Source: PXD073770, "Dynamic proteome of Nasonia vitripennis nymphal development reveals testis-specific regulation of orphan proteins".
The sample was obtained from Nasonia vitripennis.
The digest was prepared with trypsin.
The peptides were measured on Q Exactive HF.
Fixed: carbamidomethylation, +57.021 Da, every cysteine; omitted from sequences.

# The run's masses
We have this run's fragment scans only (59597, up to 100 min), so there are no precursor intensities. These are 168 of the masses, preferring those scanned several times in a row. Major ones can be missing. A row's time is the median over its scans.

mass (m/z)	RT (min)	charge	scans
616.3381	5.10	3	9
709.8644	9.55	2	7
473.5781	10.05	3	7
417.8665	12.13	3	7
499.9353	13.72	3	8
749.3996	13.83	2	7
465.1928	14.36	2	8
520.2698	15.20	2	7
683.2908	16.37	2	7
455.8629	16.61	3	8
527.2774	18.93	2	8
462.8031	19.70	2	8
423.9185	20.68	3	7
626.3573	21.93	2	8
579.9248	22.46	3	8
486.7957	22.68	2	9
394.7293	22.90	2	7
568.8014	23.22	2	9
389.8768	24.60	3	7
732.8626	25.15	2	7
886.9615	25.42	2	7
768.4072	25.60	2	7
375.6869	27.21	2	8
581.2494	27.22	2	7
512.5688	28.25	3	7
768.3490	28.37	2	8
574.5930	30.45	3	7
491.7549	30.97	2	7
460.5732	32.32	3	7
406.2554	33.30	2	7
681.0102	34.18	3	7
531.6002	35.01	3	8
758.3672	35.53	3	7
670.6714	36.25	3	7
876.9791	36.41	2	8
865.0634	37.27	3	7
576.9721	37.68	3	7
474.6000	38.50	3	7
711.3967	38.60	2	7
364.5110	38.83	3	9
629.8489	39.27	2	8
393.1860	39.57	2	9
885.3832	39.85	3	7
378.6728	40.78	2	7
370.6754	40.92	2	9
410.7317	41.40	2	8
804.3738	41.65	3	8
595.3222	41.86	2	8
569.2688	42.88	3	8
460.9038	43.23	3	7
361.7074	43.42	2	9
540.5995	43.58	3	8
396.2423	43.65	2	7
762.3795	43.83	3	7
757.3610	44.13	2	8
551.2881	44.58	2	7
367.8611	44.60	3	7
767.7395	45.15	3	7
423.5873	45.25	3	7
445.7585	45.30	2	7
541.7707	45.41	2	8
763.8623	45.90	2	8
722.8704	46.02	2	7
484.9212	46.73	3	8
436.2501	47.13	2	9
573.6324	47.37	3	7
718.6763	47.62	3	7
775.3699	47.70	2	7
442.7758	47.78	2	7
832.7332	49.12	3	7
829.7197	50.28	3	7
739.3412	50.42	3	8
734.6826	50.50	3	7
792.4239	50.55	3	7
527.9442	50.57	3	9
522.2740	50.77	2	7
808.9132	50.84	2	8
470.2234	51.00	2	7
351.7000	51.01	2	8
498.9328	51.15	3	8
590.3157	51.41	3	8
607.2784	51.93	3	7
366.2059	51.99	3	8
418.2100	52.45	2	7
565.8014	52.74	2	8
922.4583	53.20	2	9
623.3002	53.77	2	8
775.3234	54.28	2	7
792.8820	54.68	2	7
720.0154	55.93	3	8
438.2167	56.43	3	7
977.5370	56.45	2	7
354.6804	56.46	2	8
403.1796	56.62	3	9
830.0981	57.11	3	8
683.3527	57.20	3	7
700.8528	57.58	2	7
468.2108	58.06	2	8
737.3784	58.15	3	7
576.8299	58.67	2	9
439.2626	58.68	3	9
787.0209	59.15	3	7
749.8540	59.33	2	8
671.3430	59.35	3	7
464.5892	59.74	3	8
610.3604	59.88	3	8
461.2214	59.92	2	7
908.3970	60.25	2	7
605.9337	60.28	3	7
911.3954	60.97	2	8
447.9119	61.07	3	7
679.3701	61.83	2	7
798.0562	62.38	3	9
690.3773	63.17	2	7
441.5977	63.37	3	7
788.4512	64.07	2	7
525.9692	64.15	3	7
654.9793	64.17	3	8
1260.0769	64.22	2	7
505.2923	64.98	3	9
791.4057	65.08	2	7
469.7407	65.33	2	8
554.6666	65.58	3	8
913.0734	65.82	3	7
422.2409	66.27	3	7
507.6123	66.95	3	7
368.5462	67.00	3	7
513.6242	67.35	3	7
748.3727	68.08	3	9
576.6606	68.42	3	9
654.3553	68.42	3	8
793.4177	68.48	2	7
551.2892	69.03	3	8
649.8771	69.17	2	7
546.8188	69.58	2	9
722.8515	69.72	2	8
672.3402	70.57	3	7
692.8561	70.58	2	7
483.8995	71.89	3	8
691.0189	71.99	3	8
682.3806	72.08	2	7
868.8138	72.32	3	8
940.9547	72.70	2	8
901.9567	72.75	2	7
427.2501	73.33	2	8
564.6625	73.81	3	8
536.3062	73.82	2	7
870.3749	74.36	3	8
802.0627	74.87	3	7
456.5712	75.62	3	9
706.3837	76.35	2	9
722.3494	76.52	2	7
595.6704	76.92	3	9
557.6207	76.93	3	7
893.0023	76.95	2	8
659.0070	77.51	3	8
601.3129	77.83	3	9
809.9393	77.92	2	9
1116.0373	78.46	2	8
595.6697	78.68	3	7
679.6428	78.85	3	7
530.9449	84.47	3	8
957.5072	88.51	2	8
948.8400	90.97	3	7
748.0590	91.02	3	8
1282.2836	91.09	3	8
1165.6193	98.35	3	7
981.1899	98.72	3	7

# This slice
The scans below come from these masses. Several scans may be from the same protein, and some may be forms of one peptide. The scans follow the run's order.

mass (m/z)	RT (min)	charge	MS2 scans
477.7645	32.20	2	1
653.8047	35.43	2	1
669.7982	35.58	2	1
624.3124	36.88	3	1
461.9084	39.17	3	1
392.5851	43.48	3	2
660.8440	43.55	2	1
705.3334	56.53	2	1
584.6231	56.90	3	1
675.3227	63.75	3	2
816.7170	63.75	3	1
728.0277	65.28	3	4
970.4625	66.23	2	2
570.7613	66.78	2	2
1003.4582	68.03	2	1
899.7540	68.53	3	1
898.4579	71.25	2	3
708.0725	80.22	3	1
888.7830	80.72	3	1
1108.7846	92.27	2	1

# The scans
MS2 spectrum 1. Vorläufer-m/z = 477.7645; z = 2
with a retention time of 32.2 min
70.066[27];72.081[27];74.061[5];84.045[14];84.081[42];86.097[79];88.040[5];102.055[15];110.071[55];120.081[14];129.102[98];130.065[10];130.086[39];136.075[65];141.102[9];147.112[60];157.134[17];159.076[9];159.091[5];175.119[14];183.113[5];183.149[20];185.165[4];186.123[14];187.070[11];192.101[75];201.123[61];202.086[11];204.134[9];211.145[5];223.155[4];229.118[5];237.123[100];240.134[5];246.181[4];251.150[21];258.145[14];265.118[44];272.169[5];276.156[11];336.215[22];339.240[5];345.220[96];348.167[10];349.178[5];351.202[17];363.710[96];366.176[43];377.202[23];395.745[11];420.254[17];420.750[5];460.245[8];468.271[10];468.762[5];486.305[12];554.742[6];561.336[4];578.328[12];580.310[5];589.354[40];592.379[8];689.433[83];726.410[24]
Assigned peaks: imm(V) = 72.081, imm(T) = 74.061, imm(E-18) = 84.045, imm(K-17) = 84.081, imm(L/I) = 86.097, a1 = 88.040, imm(E) = 102.055, imm(H) = 110.071, y1-18 = 129.102, y1-17 = 130.086, y1 = 147.112, a2 = 201.123, b2 = 229.118, b4(2+) = 240.134, y2-18 = 258.145, y2 = 276.156, b3-18 = 348.167, y6(2+) = 363.710, b3 = 366.176, y3 = 377.202, y7(2+) = 420.254, p-18(2+) = 468.762, b5 = 578.328, y5 = 589.354, y6 = 726.410
Peptide call: DLHLVTEK
How sure: near certain, 99%
Competing matches: none in contention
Source protein: Leukotriene A(4) hydrolase (A0A7M7G9D0)

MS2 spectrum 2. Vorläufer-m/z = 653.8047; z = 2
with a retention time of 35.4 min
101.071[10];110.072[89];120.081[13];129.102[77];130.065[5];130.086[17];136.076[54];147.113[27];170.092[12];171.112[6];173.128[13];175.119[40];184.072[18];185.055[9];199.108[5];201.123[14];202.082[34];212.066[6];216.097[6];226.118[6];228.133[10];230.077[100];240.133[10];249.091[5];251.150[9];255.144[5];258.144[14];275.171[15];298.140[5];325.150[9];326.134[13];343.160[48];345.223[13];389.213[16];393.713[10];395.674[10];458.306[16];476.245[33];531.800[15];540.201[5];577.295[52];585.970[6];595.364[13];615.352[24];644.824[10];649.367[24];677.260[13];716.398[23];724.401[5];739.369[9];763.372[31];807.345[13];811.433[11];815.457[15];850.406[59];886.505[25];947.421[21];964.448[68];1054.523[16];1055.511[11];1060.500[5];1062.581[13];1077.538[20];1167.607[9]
Assigned peaks: imm(Q) = 101.071, y1-18 = 129.102, y1-17 = 130.086, y1 = 147.113, a2 = 202.082, b2-18 = 212.066, int. LN = 228.133, b2 = 230.077, y2-17 = 258.144, y2 = 275.171, b3-18 = 325.150, b3-17 = 326.134, b3 = 343.160, y3 = 389.213, y4 = 476.245, y5 = 577.295, y6 = 763.372, y7 = 850.406, y8-17 = 947.421, y8 = 964.448, y9-17 = 1060.500, y9 = 1077.538
Peptide call: NDLNSWTSNQK
How sure: near certain, 99%
Competing matches: none in contention
Source protein: Leukotriene A(4) hydrolase (A0A7M7G9D0)
Likely also present: SDHAEHLLNESEHIAVR, 3+, precursor 652.99. Ions: y1 = 175.119, y3 = 345.223, y4 = 458.306, b5 = 540.201, y5 = 595.364, b6 = 677.260, y9 = 1054.523, y10 = 1167.607

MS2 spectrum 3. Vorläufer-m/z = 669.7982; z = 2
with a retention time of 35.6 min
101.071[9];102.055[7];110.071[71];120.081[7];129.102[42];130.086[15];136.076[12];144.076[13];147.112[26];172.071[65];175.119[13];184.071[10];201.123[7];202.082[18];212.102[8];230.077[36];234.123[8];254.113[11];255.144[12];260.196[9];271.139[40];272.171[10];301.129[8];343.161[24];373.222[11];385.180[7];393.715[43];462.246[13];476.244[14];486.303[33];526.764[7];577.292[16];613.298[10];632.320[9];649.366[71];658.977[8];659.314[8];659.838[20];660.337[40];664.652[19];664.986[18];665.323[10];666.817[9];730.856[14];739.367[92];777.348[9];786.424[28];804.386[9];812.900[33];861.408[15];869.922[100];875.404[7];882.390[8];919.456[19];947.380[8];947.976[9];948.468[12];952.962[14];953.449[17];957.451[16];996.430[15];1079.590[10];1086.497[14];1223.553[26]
Assigned peaks: imm(Q) = 101.071, y1-18 = 129.102, y1-17 = 130.086, y1 = 147.112, a2 = 202.082, b2 = 230.077, b3 = 343.161, y4 = 476.244, y5 = 577.292, y6-18 = 777.348, y7 = 882.390, y8 = 996.430
Peptide call: NDLNSW[Dioxidation]TSNQK
How sure: toss-up, 40%
Competing matches: another sequence or form (toss-up, 60%)
Source protein: Leukotriene A(4) hydrolase (A0A7M7G9D0), if the peptide is right

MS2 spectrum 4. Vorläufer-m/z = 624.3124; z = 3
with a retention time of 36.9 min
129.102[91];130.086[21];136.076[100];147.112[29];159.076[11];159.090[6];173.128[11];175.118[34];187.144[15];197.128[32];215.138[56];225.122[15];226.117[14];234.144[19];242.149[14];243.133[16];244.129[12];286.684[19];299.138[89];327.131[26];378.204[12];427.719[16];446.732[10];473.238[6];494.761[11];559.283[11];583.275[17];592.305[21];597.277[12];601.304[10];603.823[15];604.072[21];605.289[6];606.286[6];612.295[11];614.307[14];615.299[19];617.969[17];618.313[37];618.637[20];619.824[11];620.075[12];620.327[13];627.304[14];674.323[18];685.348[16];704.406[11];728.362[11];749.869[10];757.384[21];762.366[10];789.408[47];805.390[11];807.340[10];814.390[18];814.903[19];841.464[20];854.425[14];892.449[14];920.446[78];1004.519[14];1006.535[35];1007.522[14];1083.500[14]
Assigned peaks: y1-18 = 129.102, y1-17 = 130.086, imm(Y) = 136.076, y1 = 147.112, imm(W) = 159.090, a2 = 215.138, b2-18 = 225.122, y2 = 234.144, b2 = 243.133, y7(2+) = 378.204, y8(2+) = 446.732, y10(2+) = 592.305, int. WYKH = 615.299, p-18(3+) = 617.969, y11(2+) = 685.348, y12(2+) = 749.869, y13-18(2+) = 805.390, y13(2+) = 814.390, y8 = 892.449
Peptide call: ELEEWYKHHAEAISK via the M+1 peak
How sure: near certain, 99%
Competing matches: none in contention
Source protein: Clathrin light chain (100115327, A0A7M7M210)

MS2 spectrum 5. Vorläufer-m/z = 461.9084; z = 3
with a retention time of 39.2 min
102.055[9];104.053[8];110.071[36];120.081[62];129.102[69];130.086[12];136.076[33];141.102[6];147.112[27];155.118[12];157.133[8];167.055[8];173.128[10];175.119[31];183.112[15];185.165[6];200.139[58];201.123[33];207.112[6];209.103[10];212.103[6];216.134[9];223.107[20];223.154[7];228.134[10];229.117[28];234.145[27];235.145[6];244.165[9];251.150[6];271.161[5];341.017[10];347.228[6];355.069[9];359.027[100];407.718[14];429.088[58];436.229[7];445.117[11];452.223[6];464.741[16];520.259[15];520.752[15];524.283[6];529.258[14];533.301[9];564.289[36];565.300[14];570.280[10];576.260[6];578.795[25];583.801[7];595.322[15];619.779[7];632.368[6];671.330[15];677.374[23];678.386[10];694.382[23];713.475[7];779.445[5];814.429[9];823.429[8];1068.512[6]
Assigned peaks: imm(E) = 102.055, imm(H) = 110.071, imm(F) = 120.081, y1 = 175.119, a2 = 200.139, b2 = 228.134, y6(2+) = 407.718, y3 = 436.229, y7(2+) = 464.741, y8-18(2+) = 520.259, y8-17(2+) = 520.752, y8(2+) = 529.258, y4 = 564.289, b5 = 570.280, y9(2+) = 578.795, y5 = 677.374, y6 = 814.429
Peptide call: NLVENHIQNFR
How sure: near certain, 99%
Competing matches: none in contention
Source protein: Dolichyl-diphosphooligosaccharide--protein glycosyltransferase subunit 1 (100116460, A0A7M7J4Z7)

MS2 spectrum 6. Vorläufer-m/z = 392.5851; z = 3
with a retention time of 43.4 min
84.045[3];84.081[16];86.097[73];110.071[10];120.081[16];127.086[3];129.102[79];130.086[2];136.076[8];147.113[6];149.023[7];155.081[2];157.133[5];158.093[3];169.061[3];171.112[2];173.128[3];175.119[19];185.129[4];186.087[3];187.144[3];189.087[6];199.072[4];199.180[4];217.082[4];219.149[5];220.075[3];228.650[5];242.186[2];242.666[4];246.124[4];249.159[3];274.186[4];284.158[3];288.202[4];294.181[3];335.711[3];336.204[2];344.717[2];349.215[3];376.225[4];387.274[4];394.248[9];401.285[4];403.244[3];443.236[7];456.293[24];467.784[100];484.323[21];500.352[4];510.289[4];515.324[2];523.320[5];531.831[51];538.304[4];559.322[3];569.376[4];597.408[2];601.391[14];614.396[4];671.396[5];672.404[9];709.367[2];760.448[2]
Assigned peaks: imm(K-17) = 84.081, imm(L/I) = 86.097, imm(F) = 120.081, y1-17 = 158.093, y1 = 175.119, b2 = 242.186, y5-17(2+) = 336.204, y5(2+) = 344.717, y6(2+) = 394.248, int. FVR = 403.244, y7(2+) = 467.784, y8-17(2+) = 523.320, y8(2+) = 531.831, y5-17 = 671.396
Peptide call: LKFVRPIFR
How sure: near certain, 99%
Competing matches: none in contention
Source protein: Leukotriene A(4) hydrolase (A0A7M7G9D0)

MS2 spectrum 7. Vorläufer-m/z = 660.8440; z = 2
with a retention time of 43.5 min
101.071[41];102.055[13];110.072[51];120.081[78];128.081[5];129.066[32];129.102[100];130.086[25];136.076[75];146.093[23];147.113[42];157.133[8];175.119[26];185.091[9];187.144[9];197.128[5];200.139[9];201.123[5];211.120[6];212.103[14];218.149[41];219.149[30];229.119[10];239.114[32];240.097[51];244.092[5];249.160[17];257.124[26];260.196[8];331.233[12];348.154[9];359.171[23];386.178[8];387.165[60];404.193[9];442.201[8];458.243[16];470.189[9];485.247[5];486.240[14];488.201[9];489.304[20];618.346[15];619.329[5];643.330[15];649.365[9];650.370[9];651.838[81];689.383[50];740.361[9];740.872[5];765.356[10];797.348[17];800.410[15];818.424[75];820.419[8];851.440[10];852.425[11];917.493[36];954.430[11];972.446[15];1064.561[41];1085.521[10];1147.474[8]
Assigned peaks: a1 = 101.071, imm(E) = 102.055, imm(F) = 120.081, y1-18 = 129.102, y1-17 = 130.086, y1 = 147.113, y2-18 = 200.139, y2-17 = 201.123, y2 = 218.149, int. VE = 229.119, b2-18 = 239.114, b2-17 = 240.097, b2 = 257.124, y3 = 331.233, b3-18 = 386.178, b3-17 = 387.165, b3 = 404.193, b4-18 = 485.247, y5 = 489.304, y6 = 618.346, p-18(2+) = 651.838, y7 = 689.383, y8-18 = 800.410, y8 = 818.424, y9 = 917.493, b9-18 = 972.446, y10 = 1064.561, b10-18 = 1085.521
Peptide call: QQFVEAESAIAK
How sure: near certain, 99%
Competing matches: none in contention
Source protein: Dolichyl-diphosphooligosaccharide--protein glycosyltransferase subunit 1 (100116460, A0A7M7J4Z7)

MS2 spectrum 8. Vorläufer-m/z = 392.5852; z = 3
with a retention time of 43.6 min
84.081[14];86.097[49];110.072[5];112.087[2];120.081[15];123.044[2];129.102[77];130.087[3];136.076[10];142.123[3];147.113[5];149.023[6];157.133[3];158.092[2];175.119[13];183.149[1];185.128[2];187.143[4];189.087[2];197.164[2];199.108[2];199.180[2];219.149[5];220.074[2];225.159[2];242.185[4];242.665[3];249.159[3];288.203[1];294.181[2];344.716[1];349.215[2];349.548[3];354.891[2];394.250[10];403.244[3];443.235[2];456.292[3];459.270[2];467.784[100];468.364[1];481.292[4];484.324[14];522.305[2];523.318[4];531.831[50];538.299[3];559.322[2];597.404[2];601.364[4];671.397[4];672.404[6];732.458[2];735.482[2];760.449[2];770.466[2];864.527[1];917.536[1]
Same precursor as scan 6 and at about the same time. The peaks in common include that scan's b2, y1, y5(2+), y6(2+), y7(2+) and y8(2+).
Assigned peaks: imm(K-17) = 84.081, imm(L/I) = 86.097, imm(R-17) = 112.087, imm(F) = 120.081, y1-17 = 158.092, y1 = 175.119, b2-17 = 225.159, b2 = 242.185, y5(2+) = 344.716, y8(3+) = 354.891, y6(2+) = 394.250, int. FVR = 403.244, y7-17(2+) = 459.270, y7(2+) = 467.784, y8-17(2+) = 523.318, y8(2+) = 531.831, y5-17 = 671.397, y6-17 = 770.466, y7-17 = 917.536
Peptide call: LKFVRPIFR
How sure: near certain, 99%
Competing matches: none in contention
Source protein: Leukotriene A(4) hydrolase (A0A7M7G9D0)

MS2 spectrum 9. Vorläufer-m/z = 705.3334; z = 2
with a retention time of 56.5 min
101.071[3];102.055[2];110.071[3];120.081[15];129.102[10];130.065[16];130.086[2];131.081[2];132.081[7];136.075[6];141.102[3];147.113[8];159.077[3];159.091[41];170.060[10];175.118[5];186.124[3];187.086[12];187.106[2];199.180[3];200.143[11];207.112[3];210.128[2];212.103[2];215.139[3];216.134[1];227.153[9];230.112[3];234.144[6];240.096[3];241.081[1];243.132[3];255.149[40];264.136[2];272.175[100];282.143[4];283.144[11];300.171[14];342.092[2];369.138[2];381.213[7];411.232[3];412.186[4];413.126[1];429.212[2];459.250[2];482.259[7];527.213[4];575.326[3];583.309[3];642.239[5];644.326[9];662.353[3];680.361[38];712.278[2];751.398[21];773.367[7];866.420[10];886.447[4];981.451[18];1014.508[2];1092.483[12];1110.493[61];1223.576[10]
Assigned peaks: imm(E) = 102.055, imm(F) = 120.081, y1-18 = 129.102, y1-17 = 130.086, y1 = 147.113, imm(W) = 159.091, int. IE-28 = 215.139, y2-18 = 216.134, y2 = 234.144, int. IE = 243.132, a2 = 272.175, b2 = 300.171, y3 = 381.213, b3 = 429.212, y4 = 482.259, y5 = 583.309, y6-18 = 662.353, y6 = 680.361, y7 = 751.398, y8 = 866.420, y9 = 981.451, y10-18 = 1092.483, y10 = 1110.493, y11 = 1223.576
Peptide call: WIEDDAPTTFSK
How sure: near certain, 99%
Competing matches: none in contention
Source protein: Leukotriene A(4) hydrolase (A0A7M7G9D0)

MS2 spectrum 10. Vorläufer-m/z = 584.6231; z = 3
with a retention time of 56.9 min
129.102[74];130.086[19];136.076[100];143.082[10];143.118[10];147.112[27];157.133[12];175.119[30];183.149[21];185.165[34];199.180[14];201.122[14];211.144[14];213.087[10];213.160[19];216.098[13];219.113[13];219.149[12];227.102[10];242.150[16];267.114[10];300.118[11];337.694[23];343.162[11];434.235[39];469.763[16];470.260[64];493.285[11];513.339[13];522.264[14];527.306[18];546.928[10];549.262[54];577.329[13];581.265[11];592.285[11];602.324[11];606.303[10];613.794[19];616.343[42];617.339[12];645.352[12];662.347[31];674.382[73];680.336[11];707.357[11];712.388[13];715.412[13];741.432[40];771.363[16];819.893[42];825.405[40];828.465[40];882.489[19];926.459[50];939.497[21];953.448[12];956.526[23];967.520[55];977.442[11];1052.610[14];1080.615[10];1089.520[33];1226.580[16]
Assigned peaks: imm(Y) = 136.076, y1 = 175.119, a2 = 183.149, b2 = 211.144, int. PDS = 300.118, y4 = 434.235, y14(3+) = 546.928, y5 = 549.262, y10(2+) = 613.794, y6 = 662.347, y13(2+) = 771.363, y14(2+) = 819.893, y7 = 825.405, y8 = 926.459, y9 = 1089.520, y10 = 1226.580
Peptide call: LPDSLHYTYLDTTGR
How sure: near certain, 99%
Competing matches: none in contention
Source protein: Dolichyl-diphosphooligosaccharide--protein glycosyltransferase subunit 1 (100116460, A0A7M7J4Z7)
Likely also present: VLQSPMGPLVK, 2+, precursor 584.84. Ions: y1 = 147.112, b2 = 213.160, y5 = 513.339, y7 = 741.432, y8 = 828.465, y9 = 956.526

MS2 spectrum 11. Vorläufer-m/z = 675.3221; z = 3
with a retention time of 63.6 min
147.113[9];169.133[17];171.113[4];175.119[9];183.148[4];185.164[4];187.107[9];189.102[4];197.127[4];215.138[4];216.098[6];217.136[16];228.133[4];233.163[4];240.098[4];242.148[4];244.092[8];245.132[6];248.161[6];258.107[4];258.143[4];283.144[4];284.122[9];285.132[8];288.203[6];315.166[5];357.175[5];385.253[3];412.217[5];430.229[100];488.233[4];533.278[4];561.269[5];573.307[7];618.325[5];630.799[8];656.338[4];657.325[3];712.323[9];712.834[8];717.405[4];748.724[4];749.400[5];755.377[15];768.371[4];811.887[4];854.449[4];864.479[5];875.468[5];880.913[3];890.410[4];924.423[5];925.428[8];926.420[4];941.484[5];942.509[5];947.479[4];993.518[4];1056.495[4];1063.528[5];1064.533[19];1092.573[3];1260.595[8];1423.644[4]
Assigned peaks: y1 = 175.119, a2 = 217.136, b2 = 245.132, y2 = 288.203, int. NEL = 357.175, y5 = 618.325, y11(2+) = 630.799, y12(2+) = 712.323, y6 = 755.377, y7 = 854.449, y15(2+) = 890.410, b16(2+) = 925.428, y8 = 941.484, y9 = 1056.495, y11 = 1260.595, y12 = 1423.644
Peptide call: LMNELYGFDSVHNSEIR
How sure: near certain, 99%
Competing matches: none in contention
Source protein: Leukotriene A(4) hydrolase (A0A7M7G9D0)

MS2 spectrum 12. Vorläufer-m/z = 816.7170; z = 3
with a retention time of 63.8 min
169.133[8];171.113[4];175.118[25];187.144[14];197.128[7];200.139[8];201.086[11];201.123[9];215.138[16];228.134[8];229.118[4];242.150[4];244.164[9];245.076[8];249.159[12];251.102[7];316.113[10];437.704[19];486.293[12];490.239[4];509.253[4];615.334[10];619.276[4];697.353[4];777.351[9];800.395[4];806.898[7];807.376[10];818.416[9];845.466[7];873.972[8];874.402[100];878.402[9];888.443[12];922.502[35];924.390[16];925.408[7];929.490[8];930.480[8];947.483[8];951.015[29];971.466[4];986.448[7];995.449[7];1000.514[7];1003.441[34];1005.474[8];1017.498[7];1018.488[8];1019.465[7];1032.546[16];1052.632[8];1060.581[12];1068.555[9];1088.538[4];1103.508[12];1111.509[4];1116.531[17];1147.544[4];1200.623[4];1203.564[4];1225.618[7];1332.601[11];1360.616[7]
Assigned peaks: y1 = 175.118, int. EAD = 316.113, y7(2+) = 437.704, y3 = 490.239, b9(2+) = 509.253, y4 = 619.276, y6 = 777.351, b7-17 = 800.395, y7 = 874.402, b8 = 888.443, y8 = 1003.441, b9 = 1017.498, b10 = 1088.538, y9 = 1116.531, b11 = 1203.564, b12 = 1332.601
Peptide call: NAEKQFVAEADEIEPGTEWER
How sure: near certain, 99%
Competing matches: none in contention
Source protein: Clathrin light chain (100115327, A0A7M7M210)

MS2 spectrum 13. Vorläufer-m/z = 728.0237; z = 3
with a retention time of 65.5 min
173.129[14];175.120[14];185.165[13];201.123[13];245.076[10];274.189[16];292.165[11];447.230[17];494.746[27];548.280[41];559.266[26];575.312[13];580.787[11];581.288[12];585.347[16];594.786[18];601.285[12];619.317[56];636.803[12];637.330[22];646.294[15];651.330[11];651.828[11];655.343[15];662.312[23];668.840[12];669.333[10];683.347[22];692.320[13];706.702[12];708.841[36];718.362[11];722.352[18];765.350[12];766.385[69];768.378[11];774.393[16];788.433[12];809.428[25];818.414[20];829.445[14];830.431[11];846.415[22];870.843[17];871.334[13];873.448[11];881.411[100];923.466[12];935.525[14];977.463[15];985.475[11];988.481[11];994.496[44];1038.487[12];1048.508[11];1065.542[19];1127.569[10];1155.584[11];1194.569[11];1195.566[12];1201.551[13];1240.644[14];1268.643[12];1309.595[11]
Assigned peaks: y1 = 175.120, int. DE = 245.076, y4 = 447.230, b8(2+) = 494.746, y5 = 548.280, b4 = 559.266, b10(2+) = 594.786, y6 = 619.317, b5 = 646.294, b11(2+) = 651.330, b11(2+) isotope = 651.828, b12(2+) = 708.841, p-17(3+) = 722.352, y7 = 766.385, b6 = 774.393, b7 = 873.448, y8 = 881.411, y9-17 = 977.463, b8 = 988.481, y9 = 994.496, y10-17 = 1048.508, y10 = 1065.542, y11 = 1194.569, y11 isotope = 1195.566, y12 = 1309.595
Peptide call: SRWESKVDEALDFATSQGR
How sure: near certain, 99%
Competing matches: none in contention
Source protein: Leukotriene A(4) hydrolase (A0A7M7G9D0)

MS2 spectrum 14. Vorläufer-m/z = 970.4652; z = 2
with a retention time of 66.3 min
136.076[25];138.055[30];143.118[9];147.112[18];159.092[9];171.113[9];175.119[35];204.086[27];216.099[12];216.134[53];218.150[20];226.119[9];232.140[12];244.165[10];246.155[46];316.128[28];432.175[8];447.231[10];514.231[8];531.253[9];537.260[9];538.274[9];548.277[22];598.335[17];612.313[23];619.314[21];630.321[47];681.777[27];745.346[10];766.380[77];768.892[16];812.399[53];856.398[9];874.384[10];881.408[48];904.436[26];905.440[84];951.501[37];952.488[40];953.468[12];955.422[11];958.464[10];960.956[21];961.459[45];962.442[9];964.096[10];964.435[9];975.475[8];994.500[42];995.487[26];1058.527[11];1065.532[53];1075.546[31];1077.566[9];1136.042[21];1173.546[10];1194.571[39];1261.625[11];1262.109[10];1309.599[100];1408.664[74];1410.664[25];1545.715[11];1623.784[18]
Assigned peaks: imm(W) = 159.092, y1 = 175.119, int. SQ = 216.099, int. SK = 216.134, y2 = 232.140, b2 = 316.128, y4 = 447.231, b4-17 = 514.231, b4 = 531.253, y5 = 548.277, b5-18 = 612.313, y6 = 619.314, b5 = 630.321, b6 = 745.346, y7 = 766.380, y14(2+) = 768.892, y15(2+) = 812.399, b7 = 874.384, y8 = 881.408, p-18(2+) = 960.956, p-17(2+) = 961.459, y9 = 994.500, b9 = 1058.527, y10 = 1065.532, b10 = 1173.546, y11 = 1194.571, y12 = 1309.599, y13 = 1408.664, y15 = 1623.784
Peptide call: WESKVDEALDFATSQGR via the M+1 peak
How sure: near certain, 98%
Competing matches: none in contention
Source protein: Leukotriene A(4) hydrolase (A0A7M7G9D0)

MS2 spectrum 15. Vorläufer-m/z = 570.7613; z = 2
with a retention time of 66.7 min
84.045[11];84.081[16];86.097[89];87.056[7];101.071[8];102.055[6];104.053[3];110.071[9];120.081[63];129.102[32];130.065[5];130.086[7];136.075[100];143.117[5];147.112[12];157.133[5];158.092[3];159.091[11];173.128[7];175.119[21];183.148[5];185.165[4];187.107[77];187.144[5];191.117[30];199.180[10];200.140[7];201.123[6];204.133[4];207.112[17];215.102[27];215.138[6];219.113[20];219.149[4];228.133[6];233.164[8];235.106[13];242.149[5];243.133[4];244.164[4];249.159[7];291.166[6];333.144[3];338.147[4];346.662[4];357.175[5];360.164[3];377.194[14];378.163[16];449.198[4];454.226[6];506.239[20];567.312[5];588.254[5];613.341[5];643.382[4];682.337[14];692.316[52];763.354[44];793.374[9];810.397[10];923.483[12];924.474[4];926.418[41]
Assigned peaks: imm(E-18) = 84.045, imm(E) = 102.055, imm(M) = 104.053, imm(Y) = 136.075, y1-17 = 158.092, imm(W) = 159.091, y1 = 175.119, a2 = 187.107, int. YA-28 = 207.112, b2 = 215.102, int. YA = 235.106, y5-17(2+) = 338.147, y5(2+) = 346.662, y3 = 377.194, b3 = 378.163, b4 = 449.198, y4 = 506.239, y5 = 692.316, y6 = 763.354, y7 = 926.418
Peptide call: DVYAWEAMR
How sure: near certain, 99%
Competing matches: none in contention
Source protein: Leukotriene A(4) hydrolase (A0A7M7G9D0)
Likely also present: AFLQDLYSGK, 2+, precursor 571.30. Ions: y1 = 147.112, y2 = 204.133, b2 = 219.113, y3 = 291.166, y4 = 454.226, y5 = 567.312, y6 = 682.337, y7 = 810.397, y8 = 923.483

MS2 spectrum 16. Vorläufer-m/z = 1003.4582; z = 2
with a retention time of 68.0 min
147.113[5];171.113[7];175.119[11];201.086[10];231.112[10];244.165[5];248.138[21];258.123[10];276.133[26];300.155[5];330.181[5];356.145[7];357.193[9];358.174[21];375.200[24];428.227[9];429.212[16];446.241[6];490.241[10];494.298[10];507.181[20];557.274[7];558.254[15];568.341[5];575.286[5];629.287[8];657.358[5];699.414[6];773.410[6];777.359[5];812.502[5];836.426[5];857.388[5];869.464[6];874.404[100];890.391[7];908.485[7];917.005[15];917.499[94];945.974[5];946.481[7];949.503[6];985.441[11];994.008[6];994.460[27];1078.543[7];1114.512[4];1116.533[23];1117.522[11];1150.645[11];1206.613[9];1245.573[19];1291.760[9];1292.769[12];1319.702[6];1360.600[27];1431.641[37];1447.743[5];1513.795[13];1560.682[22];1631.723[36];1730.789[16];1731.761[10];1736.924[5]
Relative to scan 12, the neutral mass is about 442.23 Da lighter. Shared peaks include scan 12's y1, y3, y6, y7 and y9. Moved by the same mass: scan 12's b12 to 890.391 (b8 here).
Assigned peaks: int. VA = 171.113, y1 = 175.119, int. AE = 201.086, a2 = 248.138, b2-18 = 258.123, b2 = 276.133, int. VAE = 300.155, b3-18 = 357.193, b3-17 = 358.174, b3 = 375.200, b4-18 = 428.227, b4-17 = 429.212, b4 = 446.241, y3 = 490.241, b5-18 = 557.274, b5-17 = 558.254, b5 = 575.286, b6-17 = 629.287, y6 = 777.359, y7-17 = 857.388, y7 = 874.404, b8 = 890.391, y8-18 = 985.441, p-18(2+) = 994.460, b10-18 = 1114.512, y9 = 1116.533, y10 = 1245.573, y11 = 1360.600, y12 = 1431.641, y13 = 1560.682, y14 = 1631.723, y15 = 1730.789
Peptide call: QFVAEADEIEPGTEWER
How sure: near certain, 99%
Competing matches: none in contention
Source protein: Clathrin light chain (100115327, A0A7M7M210)

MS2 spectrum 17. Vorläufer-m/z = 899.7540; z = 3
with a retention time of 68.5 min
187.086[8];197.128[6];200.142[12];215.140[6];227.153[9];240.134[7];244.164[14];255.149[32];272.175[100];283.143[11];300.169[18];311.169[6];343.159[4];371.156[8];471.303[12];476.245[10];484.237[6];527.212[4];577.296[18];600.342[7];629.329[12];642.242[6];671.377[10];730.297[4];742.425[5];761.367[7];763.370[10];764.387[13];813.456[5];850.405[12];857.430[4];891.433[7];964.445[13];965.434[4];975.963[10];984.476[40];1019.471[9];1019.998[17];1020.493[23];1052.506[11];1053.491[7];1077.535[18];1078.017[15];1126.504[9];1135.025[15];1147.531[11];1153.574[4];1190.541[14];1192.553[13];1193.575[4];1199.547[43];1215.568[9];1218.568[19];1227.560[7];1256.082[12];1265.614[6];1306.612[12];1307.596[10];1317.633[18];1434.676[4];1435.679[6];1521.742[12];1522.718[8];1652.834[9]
Compared with scan 9, this peptide measures about 1287.59 Da heavier. Recurring here: that scan's b2. Moved by the same mass: scan 9's y1 to 1434.676 (y12 here), y2 to 1521.742 (y13 here).
Assigned peaks: a2 = 272.175, b2 = 300.169, int. NDL = 343.159, y4 = 476.245, y5 = 577.296, b6 = 730.297, y13(2+) = 761.367, y6 = 763.370, y7 = 850.405, y8 = 964.445, y17-17(2+) = 975.963, y17(2+) = 984.476, y18(2+) = 1019.998, y18(2+) isotope = 1020.493, y9 = 1077.535, y20-17(2+) = 1126.504, y20(2+) = 1135.025, y21-18(2+) = 1190.541, y10 = 1192.553, y21(2+) = 1199.547, y22(2+) = 1256.082, y11 = 1306.612, y12 = 1434.676, y13 = 1521.742
Peptide call: WIEDDAPTTFSKNDLNSWTSNQK
How sure: near certain, 99%
Competing matches: none in contention
Source protein: Leukotriene A(4) hydrolase (A0A7M7G9D0)

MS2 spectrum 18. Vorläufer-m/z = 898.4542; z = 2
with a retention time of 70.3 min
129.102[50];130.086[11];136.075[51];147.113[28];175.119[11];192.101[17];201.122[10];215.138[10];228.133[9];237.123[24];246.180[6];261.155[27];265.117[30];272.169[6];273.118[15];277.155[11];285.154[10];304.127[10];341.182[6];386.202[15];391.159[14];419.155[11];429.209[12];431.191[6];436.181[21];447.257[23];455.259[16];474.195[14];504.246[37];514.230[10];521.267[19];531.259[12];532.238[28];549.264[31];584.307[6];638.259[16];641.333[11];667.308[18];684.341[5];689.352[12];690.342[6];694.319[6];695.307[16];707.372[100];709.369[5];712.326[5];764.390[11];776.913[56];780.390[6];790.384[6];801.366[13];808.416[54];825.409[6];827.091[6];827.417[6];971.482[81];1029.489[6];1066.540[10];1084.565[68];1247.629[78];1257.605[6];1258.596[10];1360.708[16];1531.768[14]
Assigned peaks: y1-18 = 129.102, y1-17 = 130.086, imm(Y) = 136.075, y1 = 147.113, int. NL = 228.133, a2 = 237.123, y2 = 261.155, b2 = 265.117, int. TGN = 273.118, int. LY = 277.155, int. GNL = 285.154, b3-18 = 304.127, int. TGNL = 386.202, b4-17 = 419.155, b4 = 436.181, y4 = 447.257, a5 = 521.267, b5-18 = 531.259, b5-17 = 532.238, b5 = 549.264, y6-18 = 689.352, y6-17 = 690.342, b6-18 = 694.319, b6-17 = 695.307, y6 = 707.372, b6 = 712.326, y7 = 808.416, b7 = 825.409, y8 = 971.482, y9-18 = 1066.540, y9 = 1084.565, y10 = 1247.629, y11 = 1360.708, y13 = 1531.768
Peptide call: YTGNLYLYTPYSVNK
How sure: very likely, 90%
Competing matches: none in contention
Source protein: Dolichyl-diphosphooligosaccharide--protein glycosyltransferase subunit 1 (100116460, A0A7M7J4Z7)

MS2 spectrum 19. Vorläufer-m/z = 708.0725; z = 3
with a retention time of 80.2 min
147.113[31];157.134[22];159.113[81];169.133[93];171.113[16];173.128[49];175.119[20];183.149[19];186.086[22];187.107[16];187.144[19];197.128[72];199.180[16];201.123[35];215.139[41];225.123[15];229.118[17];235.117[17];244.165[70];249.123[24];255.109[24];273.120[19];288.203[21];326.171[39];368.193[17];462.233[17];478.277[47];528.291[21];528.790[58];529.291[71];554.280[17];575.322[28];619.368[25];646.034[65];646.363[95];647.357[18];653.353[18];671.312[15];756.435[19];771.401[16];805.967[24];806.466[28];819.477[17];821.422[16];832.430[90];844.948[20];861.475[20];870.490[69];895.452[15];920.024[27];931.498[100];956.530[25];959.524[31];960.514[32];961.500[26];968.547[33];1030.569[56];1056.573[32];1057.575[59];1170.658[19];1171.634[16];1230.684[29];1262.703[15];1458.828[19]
Assigned peaks: y1 = 147.113, a2 = 159.113, b2 = 187.107, y2 = 244.165, int. PVE = 326.171, y4 = 478.277, y9(2+) = 529.291, int. PVEVE = 554.280, y17(3+) = 646.034, y17(3+) isotope = 646.363, int. PVEVEV = 653.353, y13(2+) = 756.435, y14(2+) = 805.967, y14(2+) isotope = 806.466, y7 = 819.477, y15-18(2+) = 861.475, y15(2+) = 870.490, y16(2+) = 920.024, y8 = 956.530, y17(2+) = 968.547, y9 = 1057.575, y10 = 1170.658
Peptide call: SVPVEVEVLLTHELVPHPK
How sure: very likely, 90%
Competing matches: none in contention
Source protein: Dolichyl-diphosphooligosaccharide--protein glycosyltransferase subunit 1 (100116460, A0A7M7J4Z7)

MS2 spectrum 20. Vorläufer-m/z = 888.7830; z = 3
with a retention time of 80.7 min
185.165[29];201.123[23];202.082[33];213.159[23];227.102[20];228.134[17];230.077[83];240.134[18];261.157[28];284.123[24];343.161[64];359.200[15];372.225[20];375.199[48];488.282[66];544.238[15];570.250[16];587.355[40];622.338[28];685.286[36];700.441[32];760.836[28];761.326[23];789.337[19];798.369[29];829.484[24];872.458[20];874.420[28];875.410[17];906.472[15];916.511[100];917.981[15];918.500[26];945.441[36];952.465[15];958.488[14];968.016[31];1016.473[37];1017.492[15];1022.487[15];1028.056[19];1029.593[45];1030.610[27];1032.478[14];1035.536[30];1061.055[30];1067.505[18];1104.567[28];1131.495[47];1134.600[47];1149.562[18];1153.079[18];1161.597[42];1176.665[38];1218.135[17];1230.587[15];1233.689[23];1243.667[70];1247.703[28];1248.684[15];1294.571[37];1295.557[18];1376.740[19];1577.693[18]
Assigned peaks: int. LV-28 = 185.165, int. LS = 201.123, a2 = 202.082, int. LV = 213.159, int. LN = 228.134, b2 = 230.077, y2 = 261.157, b3 = 343.161, y3 = 375.199, y4 = 488.282, b5 = 544.238, y5 = 587.355, y6 = 700.441, y7 = 829.484, y8 = 916.511, y17(2+) = 968.016, y9 = 1029.593, y18(2+) = 1061.055, y19(2+) = 1104.567, y20-17(2+) = 1153.079, y20(2+) = 1161.597, y10 = 1176.665, y21(2+) = 1218.135, y11 = 1247.703, y12 = 1376.740
Peptide call: NDLNSWTSNQKEAFLSELVLNNK
How sure: near certain, 99%
Competing matches: none in contention
Source protein: Leukotriene A(4) hydrolase (A0A7M7G9D0)

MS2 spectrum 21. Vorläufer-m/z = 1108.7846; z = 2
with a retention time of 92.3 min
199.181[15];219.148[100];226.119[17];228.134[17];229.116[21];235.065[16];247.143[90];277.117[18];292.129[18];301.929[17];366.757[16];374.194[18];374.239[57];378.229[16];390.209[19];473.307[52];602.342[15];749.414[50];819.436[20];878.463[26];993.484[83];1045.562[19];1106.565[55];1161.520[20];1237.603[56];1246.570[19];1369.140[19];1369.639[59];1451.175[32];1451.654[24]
Assigned peaks: no assignments
Peptide call: no confident match

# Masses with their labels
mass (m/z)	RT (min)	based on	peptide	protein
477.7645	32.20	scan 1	DLHLVTEK	Leukotriene A(4) hydrolase (A0A7M7G9D0)
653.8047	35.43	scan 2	NDLNSWTSNQK	Leukotriene A(4) hydrolase (A0A7M7G9D0)
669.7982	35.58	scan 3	NDLNSW[Dioxidation]TSNQK (only a guess)	Leukotriene A(4) hydrolase (A0A7M7G9D0), if the peptide is right
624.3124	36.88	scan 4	ELEEWYKHHAEAISK via the M+1 peak	Clathrin light chain (A0A7M7M210)
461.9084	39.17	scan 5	NLVENHIQNFR	Dolichyl-diphosphooligosaccharide--protein glycosyltransferase subunit 1 (A0A7M7J4Z7)
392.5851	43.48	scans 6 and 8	LKFVRPIFR	Leukotriene A(4) hydrolase (A0A7M7G9D0)
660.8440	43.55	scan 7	QQFVEAESAIAK	Dolichyl-diphosphooligosaccharide--protein glycosyltransferase subunit 1 (A0A7M7J4Z7)
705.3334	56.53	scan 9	WIEDDAPTTFSK	Leukotriene A(4) hydrolase (A0A7M7G9D0)
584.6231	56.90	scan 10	LPDSLHYTYLDTTGR	Dolichyl-diphosphooligosaccharide--protein glycosyltransferase subunit 1 (A0A7M7J4Z7)
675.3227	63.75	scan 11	LMNELYGFDSVHNSEIR	Leukotriene A(4) hydrolase (A0A7M7G9D0)
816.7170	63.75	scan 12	NAEKQFVAEADEIEPGTEWER	Clathrin light chain (A0A7M7M210)
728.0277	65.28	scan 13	SRWESKVDEALDFATSQGR	Leukotriene A(4) hydrolase (A0A7M7G9D0)
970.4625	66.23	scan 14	WESKVDEALDFATSQGR via the M+1 peak	Leukotriene A(4) hydrolase (A0A7M7G9D0)
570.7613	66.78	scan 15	DVYAWEAMR	Leukotriene A(4) hydrolase (A0A7M7G9D0)
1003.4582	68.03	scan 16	QFVAEADEIEPGTEWER	Clathrin light chain (A0A7M7M210)
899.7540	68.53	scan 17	WIEDDAPTTFSKNDLNSWTSNQK	Leukotriene A(4) hydrolase (A0A7M7G9D0)
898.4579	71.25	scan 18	YTGNLYLYTPYSVNK	Dolichyl-diphosphooligosaccharide--protein glycosyltransferase subunit 1 (A0A7M7J4Z7)
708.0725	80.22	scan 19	SVPVEVEVLLTHELVPHPK	Dolichyl-diphosphooligosaccharide--protein glycosyltransferase subunit 1 (A0A7M7J4Z7)
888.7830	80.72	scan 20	NDLNSWTSNQKEAFLSELVLNNK	Leukotriene A(4) hydrolase (A0A7M7G9D0)
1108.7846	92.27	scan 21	unknown	-

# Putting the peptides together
- Scans 1, 2, 6, 8, 9, 11, 13, 14, 15, 17 and 20: 10 peptides of Leukotriene A(4) hydrolase (A0A7M7G9D0). These scans cover residues 516-550, 559-575, 585-621 and 646-653 of its 656 residues. Scan 3 may belong here too.
- Scans 4, 12 and 16: 3 peptides of Clathrin light chain (100115327, A0A7M7M210). These scans cover residues 128-142 and 153-173 of its 211 residues.
- Scans 5, 7, 10, 18 and 19: 5 peptides of Dolichyl-diphosphooligosaccharide--protein glycosyltransferase subunit 1 (100116460, A0A7M7J4Z7). These scans cover residues 121-139, 151-165, 387-401, 410-420 and 576-587 of its 604 residues.